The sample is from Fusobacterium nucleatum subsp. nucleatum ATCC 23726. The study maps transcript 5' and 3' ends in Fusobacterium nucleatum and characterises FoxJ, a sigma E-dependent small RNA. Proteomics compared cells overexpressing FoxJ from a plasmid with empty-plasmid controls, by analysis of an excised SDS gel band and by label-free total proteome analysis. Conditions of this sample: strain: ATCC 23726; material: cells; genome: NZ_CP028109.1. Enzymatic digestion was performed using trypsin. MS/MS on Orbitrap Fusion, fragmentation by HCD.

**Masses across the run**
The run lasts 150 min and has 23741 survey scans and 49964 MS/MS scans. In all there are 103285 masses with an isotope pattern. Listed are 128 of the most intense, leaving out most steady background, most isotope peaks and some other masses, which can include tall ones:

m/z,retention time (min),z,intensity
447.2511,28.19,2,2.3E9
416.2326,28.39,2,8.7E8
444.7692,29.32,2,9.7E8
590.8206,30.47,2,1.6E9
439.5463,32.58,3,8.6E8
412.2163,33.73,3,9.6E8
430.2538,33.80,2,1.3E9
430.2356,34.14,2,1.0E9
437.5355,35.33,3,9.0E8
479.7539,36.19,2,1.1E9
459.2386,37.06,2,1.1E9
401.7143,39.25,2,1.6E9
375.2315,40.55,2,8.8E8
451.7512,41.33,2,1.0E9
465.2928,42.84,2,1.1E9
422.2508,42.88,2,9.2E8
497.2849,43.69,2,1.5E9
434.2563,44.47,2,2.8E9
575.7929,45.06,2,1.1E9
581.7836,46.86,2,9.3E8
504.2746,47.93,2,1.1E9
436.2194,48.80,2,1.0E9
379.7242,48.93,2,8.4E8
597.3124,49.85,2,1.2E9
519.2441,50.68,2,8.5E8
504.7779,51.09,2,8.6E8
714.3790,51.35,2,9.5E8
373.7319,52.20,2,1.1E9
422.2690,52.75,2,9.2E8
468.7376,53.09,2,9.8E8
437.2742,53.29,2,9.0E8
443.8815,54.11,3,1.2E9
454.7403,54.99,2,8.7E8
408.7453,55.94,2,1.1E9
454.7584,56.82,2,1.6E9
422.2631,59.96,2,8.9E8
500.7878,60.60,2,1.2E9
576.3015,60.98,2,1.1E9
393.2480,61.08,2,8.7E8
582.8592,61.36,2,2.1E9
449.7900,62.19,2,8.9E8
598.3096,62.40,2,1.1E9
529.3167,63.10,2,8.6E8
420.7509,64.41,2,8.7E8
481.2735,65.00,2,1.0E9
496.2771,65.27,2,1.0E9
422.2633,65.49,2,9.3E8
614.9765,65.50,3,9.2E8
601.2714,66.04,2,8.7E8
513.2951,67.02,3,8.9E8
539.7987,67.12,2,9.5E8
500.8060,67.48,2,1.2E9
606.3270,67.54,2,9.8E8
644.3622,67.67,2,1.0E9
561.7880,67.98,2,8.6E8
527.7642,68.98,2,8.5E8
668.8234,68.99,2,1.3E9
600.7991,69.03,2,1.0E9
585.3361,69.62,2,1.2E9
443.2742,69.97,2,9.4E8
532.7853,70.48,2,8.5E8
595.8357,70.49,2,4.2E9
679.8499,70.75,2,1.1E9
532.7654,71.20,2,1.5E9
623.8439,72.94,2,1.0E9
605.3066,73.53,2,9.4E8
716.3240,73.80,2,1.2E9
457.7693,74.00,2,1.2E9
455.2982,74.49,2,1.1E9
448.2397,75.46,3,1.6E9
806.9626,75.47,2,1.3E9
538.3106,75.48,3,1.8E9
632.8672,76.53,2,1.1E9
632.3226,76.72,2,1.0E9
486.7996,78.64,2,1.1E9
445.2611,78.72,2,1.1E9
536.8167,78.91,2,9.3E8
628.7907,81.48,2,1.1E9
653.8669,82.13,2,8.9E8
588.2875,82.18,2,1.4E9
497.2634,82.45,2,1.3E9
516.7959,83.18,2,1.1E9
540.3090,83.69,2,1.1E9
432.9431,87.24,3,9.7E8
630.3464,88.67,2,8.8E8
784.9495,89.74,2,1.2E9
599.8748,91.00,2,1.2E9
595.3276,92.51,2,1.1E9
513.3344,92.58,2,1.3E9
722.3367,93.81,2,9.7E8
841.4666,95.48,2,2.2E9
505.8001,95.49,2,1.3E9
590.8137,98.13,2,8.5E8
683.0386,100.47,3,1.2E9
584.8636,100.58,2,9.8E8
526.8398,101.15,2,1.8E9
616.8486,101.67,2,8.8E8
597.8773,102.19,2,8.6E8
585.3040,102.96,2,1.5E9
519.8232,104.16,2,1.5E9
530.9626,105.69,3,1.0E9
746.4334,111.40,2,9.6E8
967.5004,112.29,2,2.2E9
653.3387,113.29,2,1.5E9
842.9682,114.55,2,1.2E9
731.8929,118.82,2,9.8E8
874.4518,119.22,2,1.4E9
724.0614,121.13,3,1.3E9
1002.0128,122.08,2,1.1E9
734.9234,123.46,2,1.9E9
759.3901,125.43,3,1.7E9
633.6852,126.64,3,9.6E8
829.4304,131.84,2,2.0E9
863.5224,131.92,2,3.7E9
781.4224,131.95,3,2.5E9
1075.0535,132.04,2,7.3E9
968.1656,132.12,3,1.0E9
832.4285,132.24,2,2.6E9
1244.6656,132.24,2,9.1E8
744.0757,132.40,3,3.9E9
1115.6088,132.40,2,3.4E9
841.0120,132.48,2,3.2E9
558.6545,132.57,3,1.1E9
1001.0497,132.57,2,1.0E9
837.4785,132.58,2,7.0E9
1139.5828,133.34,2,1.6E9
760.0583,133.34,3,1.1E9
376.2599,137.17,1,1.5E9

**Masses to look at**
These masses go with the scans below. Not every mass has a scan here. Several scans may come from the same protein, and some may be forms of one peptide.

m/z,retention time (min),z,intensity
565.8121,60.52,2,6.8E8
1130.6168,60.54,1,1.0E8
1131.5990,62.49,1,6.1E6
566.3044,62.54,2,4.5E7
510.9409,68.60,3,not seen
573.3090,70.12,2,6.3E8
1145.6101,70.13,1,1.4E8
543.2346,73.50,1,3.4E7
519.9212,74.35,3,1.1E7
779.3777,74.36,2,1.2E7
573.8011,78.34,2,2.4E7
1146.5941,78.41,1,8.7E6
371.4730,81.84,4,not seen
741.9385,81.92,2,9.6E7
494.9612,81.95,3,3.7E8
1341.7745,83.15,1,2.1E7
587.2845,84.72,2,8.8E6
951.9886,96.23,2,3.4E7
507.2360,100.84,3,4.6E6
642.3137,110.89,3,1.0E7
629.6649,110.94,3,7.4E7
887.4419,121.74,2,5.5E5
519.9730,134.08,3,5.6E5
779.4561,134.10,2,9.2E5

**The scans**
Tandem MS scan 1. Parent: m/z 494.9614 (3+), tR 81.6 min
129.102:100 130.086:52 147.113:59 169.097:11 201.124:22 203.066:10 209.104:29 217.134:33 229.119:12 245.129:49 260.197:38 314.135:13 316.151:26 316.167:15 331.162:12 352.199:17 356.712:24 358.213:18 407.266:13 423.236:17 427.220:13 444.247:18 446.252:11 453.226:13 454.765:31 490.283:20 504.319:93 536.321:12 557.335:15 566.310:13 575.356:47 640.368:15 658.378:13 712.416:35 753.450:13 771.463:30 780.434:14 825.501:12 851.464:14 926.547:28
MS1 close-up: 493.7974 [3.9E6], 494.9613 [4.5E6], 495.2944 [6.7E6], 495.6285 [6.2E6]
Annotated peaks:
147.113	y1
260.197	y2
407.266	y3
504.319	y4
575.356	y5
712.416	y6
356.712	y6 2+
825.501	y7
926.547	y8
331.162	b3
444.247	b4
557.335	b5
658.378	b6
771.463	b7
454.765	b8 2+
490.283	b9 2+
129.102	y1-H2O
130.086	y1-NH3
314.135	b3-NH3
427.220	b4-NH3
640.368	b6-H2O
753.450	b7-H2O
446.252	b8-NH3 2+
169.097	int(AP)
201.124	int(DI-CO)
203.066	int(SD)
209.104	int(HA)
217.134	int(PF-CO)
229.119	int(DI)
245.129	int(PF)
316.151	int(SDI)
316.167	int(APF)
352.199	int(TLH)
358.213	int(PFI)
423.236	int(TLHA)
453.226	int(HAPF)
Interpretation: KSDIITLHAPFIK (high)

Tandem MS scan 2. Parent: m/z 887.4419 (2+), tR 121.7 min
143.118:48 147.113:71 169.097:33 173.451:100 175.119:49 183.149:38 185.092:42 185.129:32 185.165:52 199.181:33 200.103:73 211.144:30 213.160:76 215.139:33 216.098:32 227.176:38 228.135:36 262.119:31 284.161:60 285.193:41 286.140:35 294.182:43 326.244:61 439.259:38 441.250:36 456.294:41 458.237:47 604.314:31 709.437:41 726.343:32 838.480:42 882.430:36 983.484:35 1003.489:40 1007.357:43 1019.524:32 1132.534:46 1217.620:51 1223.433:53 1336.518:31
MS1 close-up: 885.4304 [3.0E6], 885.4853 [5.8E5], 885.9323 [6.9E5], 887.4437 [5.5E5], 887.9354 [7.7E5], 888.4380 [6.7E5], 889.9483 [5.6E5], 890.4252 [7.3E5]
Annotated peaks:
147.113	y1
294.182	y2
441.250	y3
604.314	y4
1003.489	y8
1132.534	y9
200.103	b3
Interpretation: AAGIDTIEGEVNYFFK (fairly high)

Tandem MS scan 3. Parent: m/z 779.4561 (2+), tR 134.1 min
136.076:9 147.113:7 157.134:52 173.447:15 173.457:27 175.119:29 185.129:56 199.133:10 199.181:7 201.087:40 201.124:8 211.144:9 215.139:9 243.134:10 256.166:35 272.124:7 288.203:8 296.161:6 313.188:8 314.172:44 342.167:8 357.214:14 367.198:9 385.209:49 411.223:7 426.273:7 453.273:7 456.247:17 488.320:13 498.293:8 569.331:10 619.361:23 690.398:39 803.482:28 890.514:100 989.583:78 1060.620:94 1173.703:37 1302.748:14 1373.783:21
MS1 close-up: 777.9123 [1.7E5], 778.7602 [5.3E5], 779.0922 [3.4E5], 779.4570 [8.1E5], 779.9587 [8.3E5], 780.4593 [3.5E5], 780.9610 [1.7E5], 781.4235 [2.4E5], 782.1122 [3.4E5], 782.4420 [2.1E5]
Annotated peaks:
175.119	y1
288.203	y2
488.320	y4
619.361	y5
690.398	y6
803.482	y7
890.514	y8
989.583	y9
1060.620	y10
1173.703	y11
1302.748	y12
1373.783	y13
185.129	b2
256.166	b3
385.209	b4
498.293	b5
569.331	b6
367.198	b4-H2O
157.134	a2
357.214	a4
201.087	int(AE)
201.124	int(SL)
215.139	int(EL-CO)
243.134	int(EL)
296.161	int(IAE-H2O)
314.172	int(IAE)
Interpretation: AIAELAVSLAMSLLR (high)

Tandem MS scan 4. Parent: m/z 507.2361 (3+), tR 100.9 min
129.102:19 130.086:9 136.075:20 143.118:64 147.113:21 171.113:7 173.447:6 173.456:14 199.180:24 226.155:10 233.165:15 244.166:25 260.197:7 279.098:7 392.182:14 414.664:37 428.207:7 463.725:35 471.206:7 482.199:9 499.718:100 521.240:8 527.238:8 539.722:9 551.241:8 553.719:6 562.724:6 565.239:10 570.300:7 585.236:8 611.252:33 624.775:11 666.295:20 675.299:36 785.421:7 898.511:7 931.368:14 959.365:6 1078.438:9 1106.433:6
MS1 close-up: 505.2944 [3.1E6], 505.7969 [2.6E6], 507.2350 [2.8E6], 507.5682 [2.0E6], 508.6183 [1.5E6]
Annotated peaks:
147.113	y1
244.166	y2
675.299	y12 2+
171.113	b2
129.102	y1-H2O
130.086	y1-NH3
226.155	y2-H2O
666.295	y12-H2O 2+
143.118	a2
136.075	Y immonium
Interpretation: GLGANVIGYDMFPK and a calcium ion in place of two protons (+37.947 Da), position not fixed by the fragments (low)

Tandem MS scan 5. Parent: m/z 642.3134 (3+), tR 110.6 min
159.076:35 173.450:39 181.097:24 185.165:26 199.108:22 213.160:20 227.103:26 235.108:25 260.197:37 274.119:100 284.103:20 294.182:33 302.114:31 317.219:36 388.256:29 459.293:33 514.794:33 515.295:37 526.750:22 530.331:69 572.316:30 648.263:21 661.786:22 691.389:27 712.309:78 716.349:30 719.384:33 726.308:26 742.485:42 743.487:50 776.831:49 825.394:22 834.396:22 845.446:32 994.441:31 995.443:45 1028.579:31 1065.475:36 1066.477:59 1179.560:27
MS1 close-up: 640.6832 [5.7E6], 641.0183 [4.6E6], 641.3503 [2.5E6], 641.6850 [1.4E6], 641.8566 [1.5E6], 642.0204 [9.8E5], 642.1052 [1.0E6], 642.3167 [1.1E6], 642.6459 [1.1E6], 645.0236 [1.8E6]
Annotated peaks: none made
Interpretation: no reliable match

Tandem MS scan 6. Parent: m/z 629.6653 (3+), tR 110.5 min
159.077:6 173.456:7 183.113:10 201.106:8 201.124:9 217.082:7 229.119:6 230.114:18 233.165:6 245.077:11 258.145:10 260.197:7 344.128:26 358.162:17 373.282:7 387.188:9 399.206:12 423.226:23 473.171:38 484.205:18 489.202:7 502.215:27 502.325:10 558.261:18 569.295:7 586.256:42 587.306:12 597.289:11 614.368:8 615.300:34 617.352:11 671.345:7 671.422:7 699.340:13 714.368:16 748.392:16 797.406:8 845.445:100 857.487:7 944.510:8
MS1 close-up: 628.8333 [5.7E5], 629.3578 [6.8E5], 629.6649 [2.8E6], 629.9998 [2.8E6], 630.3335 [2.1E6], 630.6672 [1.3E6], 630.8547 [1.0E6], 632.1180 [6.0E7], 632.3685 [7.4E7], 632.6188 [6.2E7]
Annotated peaks:
260.197	y2
373.282	y3
502.325	y4
617.352	y5
748.392	y6
845.445	y7
423.226	y7 2+
944.510	y8
159.077	b2
258.145	b3
387.188	b4
502.215	b5
615.300	b6
714.368	b7
484.205	b5-H2O
597.289	b6-H2O
797.406	b8-H2O
587.306	a6
183.113	int(VT-H2O)
201.124	int(VT)
217.082	int(ED-CO)
229.119	int(VE)
230.114	int(TQ)
245.077	int(ED)
344.128	int(PMD)
358.162	int(EDI)
473.171	int(PMDE)
489.202	int(MDEL)
586.256	int(PMDEL)
699.340	int(PMDELI)
Interpretation: TGVEDIVTQVPMDELIK (high)

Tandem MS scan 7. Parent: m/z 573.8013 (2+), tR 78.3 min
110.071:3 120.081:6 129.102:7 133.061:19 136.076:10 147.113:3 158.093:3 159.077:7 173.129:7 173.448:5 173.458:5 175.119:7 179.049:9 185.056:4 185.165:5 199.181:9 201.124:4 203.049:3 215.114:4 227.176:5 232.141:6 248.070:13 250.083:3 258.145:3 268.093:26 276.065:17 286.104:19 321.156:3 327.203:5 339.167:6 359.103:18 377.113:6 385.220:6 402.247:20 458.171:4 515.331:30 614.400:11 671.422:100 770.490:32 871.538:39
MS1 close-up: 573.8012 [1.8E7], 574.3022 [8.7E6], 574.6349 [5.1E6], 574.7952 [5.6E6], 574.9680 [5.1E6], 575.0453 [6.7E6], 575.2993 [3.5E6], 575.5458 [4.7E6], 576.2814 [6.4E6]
Annotated peaks:
175.119	y1
232.141	y2
402.247	y4
515.331	y5
614.400	y6
671.422	y7
770.490	y8
871.538	y9
276.065	b2
377.113	b3
158.093	y1-NH3
215.114	y2-NH3
385.220	y4-NH3
359.103	b3-H2O
458.171	b4-H2O
248.070	a2
173.129	int(TV-CO)
201.124	int(TV)
258.145	int(TVG)
327.203	int(GVIG)
Interpretation: N(+0.98)C(+57.02)TVGVIGLGR (high)

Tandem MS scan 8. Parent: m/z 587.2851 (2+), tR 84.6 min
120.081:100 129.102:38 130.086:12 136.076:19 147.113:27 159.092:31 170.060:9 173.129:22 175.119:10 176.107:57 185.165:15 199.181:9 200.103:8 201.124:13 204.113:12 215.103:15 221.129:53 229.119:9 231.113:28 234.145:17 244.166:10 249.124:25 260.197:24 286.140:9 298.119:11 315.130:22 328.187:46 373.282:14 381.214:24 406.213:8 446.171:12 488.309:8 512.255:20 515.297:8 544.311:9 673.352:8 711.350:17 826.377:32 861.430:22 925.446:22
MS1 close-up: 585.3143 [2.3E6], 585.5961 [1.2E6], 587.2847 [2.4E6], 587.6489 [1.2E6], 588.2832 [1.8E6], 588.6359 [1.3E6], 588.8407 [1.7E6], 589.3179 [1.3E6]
Annotated peaks:
147.113	y1
234.145	y2
381.214	y3
512.255	y4
711.350	y6
826.377	y7
925.446	y8
249.124	b2
129.102	y1-H2O
130.086	y1-NH3
231.113	b2-H2O
221.129	a2
173.129	int(TV-CO)
200.103	int(AQ)
201.124	int(TV)
215.103	int(VD)
286.140	int(VDA)
315.130	int(DAQ)
446.171	int(DAQM)
120.081	F immonium
Interpretation: FTVDAQMFSK (high)

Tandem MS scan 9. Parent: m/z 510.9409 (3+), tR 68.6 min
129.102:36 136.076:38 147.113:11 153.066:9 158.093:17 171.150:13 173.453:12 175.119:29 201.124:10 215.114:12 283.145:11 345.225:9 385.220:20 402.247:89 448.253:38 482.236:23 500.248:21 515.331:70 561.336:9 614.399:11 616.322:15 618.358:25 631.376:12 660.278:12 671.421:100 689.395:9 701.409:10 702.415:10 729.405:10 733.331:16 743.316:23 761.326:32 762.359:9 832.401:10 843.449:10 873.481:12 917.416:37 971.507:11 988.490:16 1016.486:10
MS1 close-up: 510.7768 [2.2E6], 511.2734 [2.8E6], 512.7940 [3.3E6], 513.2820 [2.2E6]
Compared with scan 7, this peptide measures about 384.21 Da heavier. The peaks in common include that scan's y1, y4, y5, y6 and y7. Moved by the same mass: scan 7's b2 to 660.278 (b5 here), b3 to 761.326 (b6 here).
Annotated peaks:
175.119	y1
345.225	y3
402.247	y4
515.331	y5
614.399	y6
671.421	y7
385.220	b3
500.248	b4
660.278	b5
761.326	b6
917.416	b8
1016.486	b9
158.093	y1-NH3
215.114	y2-NH3
482.236	b4-H2O
743.316	b6-H2O
201.124	a2
733.331	a6
988.490	a9
Interpretation: EVRN(+0.98)C(+57.02)TVGVIGLGR (fairly high)

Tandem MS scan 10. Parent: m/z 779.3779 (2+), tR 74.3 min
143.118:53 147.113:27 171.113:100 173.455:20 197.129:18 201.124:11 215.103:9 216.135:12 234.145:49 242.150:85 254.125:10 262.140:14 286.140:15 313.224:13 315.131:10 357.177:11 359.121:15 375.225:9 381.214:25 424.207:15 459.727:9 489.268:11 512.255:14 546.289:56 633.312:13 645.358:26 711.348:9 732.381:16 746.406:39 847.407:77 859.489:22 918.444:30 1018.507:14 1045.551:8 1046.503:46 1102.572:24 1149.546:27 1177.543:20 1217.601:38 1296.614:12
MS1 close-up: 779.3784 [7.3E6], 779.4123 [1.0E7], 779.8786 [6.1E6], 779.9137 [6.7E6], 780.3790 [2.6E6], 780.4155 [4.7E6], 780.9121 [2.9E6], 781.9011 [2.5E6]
Against scan 8, this peptide measures about 384.19 Da heavier. Shared peaks include that scan's y1, y2, y3, y4 and y6. Shifted by that mass: that scan's b2 to 633.312 (b5 here).
Annotated peaks:
147.113	y1
234.145	y2
381.214	y3
512.255	y4
711.348	y6
633.312	b5
732.381	b6
847.407	b7
424.207	b7 2+
918.444	b8
459.727	b8 2+
1046.503	b9
1177.543	b10
216.135	y2-H2O
254.125	b2-NH3
1018.507	a9
1149.546	a10
286.140	int(VDA)
315.131	int(DAQ)
Interpretation: NRNFTVDAQMFSK (high)

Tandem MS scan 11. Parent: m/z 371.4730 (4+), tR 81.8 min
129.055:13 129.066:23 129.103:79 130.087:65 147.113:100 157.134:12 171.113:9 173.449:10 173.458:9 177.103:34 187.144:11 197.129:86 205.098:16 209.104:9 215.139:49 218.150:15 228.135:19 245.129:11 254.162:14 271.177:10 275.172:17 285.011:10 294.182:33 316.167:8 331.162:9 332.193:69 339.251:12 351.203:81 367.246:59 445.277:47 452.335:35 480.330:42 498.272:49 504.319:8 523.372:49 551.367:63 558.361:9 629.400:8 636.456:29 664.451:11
Same neutral mass as scan 1, at another charge and at about the same time. The peaks in common include scan 1's b3, y1 and y4.
Annotated peaks:
147.113	y1
504.319	y4
331.162	b3
129.103	y1-H2O
130.087	y1-NH3
Interpretation: KSDIITLHAPFIK (fairly high)
Probable co-eluting peptide: RPLIAILGGAK, 3+, precursor 370.25. Ions: y2 218.150, b2 254.162, y3 275.172, y4 332.193, b3 367.246, y5 445.277, b4 480.330, b5 551.367, y6 558.361, y7 629.400, b6 664.451

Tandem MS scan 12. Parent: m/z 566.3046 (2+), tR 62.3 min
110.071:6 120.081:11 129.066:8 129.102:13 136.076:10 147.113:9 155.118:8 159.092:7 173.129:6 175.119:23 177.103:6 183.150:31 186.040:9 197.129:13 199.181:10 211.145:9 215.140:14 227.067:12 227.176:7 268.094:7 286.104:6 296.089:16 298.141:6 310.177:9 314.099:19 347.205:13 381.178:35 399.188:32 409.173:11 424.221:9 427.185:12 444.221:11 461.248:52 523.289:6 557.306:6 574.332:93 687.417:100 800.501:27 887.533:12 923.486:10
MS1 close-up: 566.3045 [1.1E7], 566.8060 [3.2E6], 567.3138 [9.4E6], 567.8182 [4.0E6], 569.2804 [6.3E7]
Annotated peaks:
175.119	y1
347.205	y3
461.248	y4
574.332	y5
687.417	y6
800.501	y7
887.533	y8
444.221	y4-NH3
227.067	b2-H2O
314.099	b3-H2O
427.185	b4-H2O
557.306	parent-H2O 2+
199.181	int(IL-CO)
227.176	int(IL)
Interpretation: EN(+0.98)SILINTAR (high)

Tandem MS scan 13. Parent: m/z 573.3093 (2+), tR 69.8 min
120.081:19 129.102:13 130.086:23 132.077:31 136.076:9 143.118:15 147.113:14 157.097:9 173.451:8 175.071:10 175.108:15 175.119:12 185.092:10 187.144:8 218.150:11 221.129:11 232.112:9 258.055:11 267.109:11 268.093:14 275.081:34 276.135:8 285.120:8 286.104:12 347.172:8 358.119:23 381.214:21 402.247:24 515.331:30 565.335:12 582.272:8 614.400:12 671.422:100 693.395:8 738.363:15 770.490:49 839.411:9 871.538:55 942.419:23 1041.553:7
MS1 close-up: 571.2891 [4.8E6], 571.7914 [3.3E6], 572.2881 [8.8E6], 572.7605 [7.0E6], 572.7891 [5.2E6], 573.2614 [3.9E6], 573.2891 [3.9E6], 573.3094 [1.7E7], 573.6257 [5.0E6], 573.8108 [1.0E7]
Relative to scan 7, the neutral mass is about 0.98 Da lighter. The peaks in common include scan 7's y1, y4, y5, y6, y7, y8 and y9. Shifted by that mass: scan 7's b2 to 275.081.
Annotated peaks:
175.119	y1
402.247	y4
515.331	y5
614.400	y6
671.422	y7
770.490	y8
871.538	y9
275.081	b2
258.055	b2-NH3
358.119	b3-H2O
129.102	int(VG-CO)
157.097	int(VG)
Interpretation: NC(+57.02)TVGVIGLGR (high)

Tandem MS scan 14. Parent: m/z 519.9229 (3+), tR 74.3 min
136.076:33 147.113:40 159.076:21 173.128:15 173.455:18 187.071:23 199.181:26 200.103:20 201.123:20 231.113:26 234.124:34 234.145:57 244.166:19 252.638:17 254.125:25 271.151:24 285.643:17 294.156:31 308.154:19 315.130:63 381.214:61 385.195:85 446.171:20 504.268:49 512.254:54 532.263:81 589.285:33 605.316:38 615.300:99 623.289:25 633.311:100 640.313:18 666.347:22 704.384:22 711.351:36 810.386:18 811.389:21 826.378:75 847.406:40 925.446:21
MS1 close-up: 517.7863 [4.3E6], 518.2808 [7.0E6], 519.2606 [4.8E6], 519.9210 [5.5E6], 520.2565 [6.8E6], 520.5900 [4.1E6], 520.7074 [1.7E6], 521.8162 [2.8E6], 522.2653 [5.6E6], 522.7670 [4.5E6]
Same neutral mass as scan 10, in a different charge state and at about the same time. Shared peaks include that scan's b5, b7, y1, y2, y3, y4 and y6.
Annotated peaks:
147.113	y1
234.145	y2
381.214	y3
512.254	y4
640.313	y5
711.351	y6
826.378	y7
925.446	y8
271.151	b2
385.195	b3
532.263	b4
633.311	b5
847.406	b7
623.289	y5-NH3
254.125	b2-NH3
615.300	b5-H2O
308.154	b5-H2O 2+
504.268	a4
605.316	a5
159.076	int(DA-CO)
173.128	int(TV-CO)
187.071	int(DA)
200.103	int(AQ)
201.123	int(TV)
315.130	int(DAQ)
446.171	int(DAQM)
Interpretation: NRNFTVDAQMFSK (high)

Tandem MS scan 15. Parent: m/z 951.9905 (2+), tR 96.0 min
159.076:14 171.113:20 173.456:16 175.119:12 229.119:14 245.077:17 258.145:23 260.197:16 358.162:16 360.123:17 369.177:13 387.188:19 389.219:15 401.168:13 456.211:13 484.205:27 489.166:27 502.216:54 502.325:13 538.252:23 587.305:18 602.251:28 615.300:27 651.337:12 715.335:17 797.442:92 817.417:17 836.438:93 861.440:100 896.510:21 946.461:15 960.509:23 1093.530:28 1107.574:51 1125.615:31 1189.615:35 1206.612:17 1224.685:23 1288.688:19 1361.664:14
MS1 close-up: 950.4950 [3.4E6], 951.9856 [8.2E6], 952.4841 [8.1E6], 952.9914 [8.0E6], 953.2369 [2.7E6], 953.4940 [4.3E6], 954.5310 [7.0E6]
Relative to scan 6, this peptide measures about 15.99 Da heavier. Shared peaks include that scan's b2, b3, b4, b5, b6, y2 and y4. Moved by the same mass: that scan's y7 to 861.440, y8 to 960.509.
Annotated peaks:
260.197	y2
502.325	y4
861.440	y7
960.509	y8
1189.615	y10
1288.688	y11
159.076	b2
258.145	b3
387.188	b4
502.216	b5
615.300	b6
797.442	y7-CH4SO
896.510	y8-CH4SO
1125.615	y10-CH4SO
1224.685	y11-CH4SO
369.177	b4-H2O
484.205	b5-H2O
587.305	a6
358.162	int(EDI)
360.123	int(PM(+15.99)D)
401.168	int(GVED)
489.166	int(PM(+15.99)DE)
602.251	int(PM(+15.99)DEL)
715.335	int(PM(+15.99)DELI)
Interpretation: TGVEDIVTQVPM(+15.99)DELIK (high)

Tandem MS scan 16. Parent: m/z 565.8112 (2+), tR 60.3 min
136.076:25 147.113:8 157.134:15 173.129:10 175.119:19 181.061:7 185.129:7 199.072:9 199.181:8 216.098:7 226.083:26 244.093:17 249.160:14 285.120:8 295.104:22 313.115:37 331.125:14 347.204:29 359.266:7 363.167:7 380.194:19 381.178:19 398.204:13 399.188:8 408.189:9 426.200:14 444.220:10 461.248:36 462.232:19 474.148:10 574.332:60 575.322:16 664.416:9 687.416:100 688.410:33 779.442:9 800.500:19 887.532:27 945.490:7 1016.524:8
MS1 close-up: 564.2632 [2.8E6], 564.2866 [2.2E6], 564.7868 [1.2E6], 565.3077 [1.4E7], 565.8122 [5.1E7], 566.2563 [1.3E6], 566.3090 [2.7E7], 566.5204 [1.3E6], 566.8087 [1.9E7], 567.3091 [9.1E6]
Relative to scan 12, the neutral mass is about 0.99 Da lighter. Recurring here: that scan's y1, y3, y4, y5, y6, y7 and y8.
Annotated peaks:
175.119	y1
347.204	y3
461.248	y4
574.332	y5
687.416	y6
800.500	y7
887.532	y8
244.093	b2
331.125	b3
444.220	y4-NH3
226.083	b2-H2O
313.115	b3-H2O
426.200	b4-H2O
216.098	a2
Interpretation: ENSILINTAR (high)

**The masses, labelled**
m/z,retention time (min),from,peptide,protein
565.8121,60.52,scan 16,ENSILINTAR,pdxB
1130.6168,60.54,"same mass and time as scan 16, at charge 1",ENSILINTAR,pdxB
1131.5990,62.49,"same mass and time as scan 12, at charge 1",EN(+0.98)SILINTAR,pdxB
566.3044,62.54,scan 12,EN(+0.98)SILINTAR,pdxB
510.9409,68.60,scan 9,EVRN(+0.98)C(+57.02)TVGVIGLGR,pdxB
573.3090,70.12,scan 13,NC(+57.02)TVGVIGLGR,pdxB
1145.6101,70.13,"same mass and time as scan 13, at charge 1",NC(+57.02)TVGVIGLGR,pdxB
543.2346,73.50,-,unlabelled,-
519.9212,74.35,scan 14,NRNFTVDAQMFSK,pdxB
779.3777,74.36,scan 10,NRNFTVDAQMFSK,pdxB
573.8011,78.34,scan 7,N(+0.98)C(+57.02)TVGVIGLGR,pdxB
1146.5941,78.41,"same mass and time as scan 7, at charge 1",N(+0.98)C(+57.02)TVGVIGLGR,pdxB
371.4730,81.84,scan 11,KSDIITLHAPFIK,pdxB
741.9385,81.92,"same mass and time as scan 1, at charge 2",KSDIITLHAPFIK,pdxB
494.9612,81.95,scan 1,KSDIITLHAPFIK,pdxB
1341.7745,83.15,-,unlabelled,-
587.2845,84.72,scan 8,FTVDAQMFSK,pdxB
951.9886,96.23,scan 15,TGVEDIVTQVPM(+15.99)DELIK,pdxB
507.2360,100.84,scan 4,GLGANVIGYDMFPK with a calcium ion in place of two protons (+37.947 Da); the site is not settled (only a guess),"pdxB, if the peptide is right"
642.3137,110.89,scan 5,unlabelled,-
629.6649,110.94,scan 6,TGVEDIVTQVPMDELIK,pdxB
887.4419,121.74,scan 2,AAGIDTIEGEVNYFFK,pdxB
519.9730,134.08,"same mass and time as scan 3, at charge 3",AIAELAVSLAMSLLR,pdxB
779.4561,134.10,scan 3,AIAELAVSLAMSLLR,pdxB

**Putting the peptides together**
- Scans 1, 2, 3, 6, 7, 8, 9, 10, 11, 12, 13, 14, 15 and 16: 9 peptides of 4-phosphoerythronate dehydrogenase (pdxB, D5RE86). These scans cover residues 107-121, 132-158, 183-212, 228-237 and 257-272 of its 338 residues. Scan 4 may belong here too.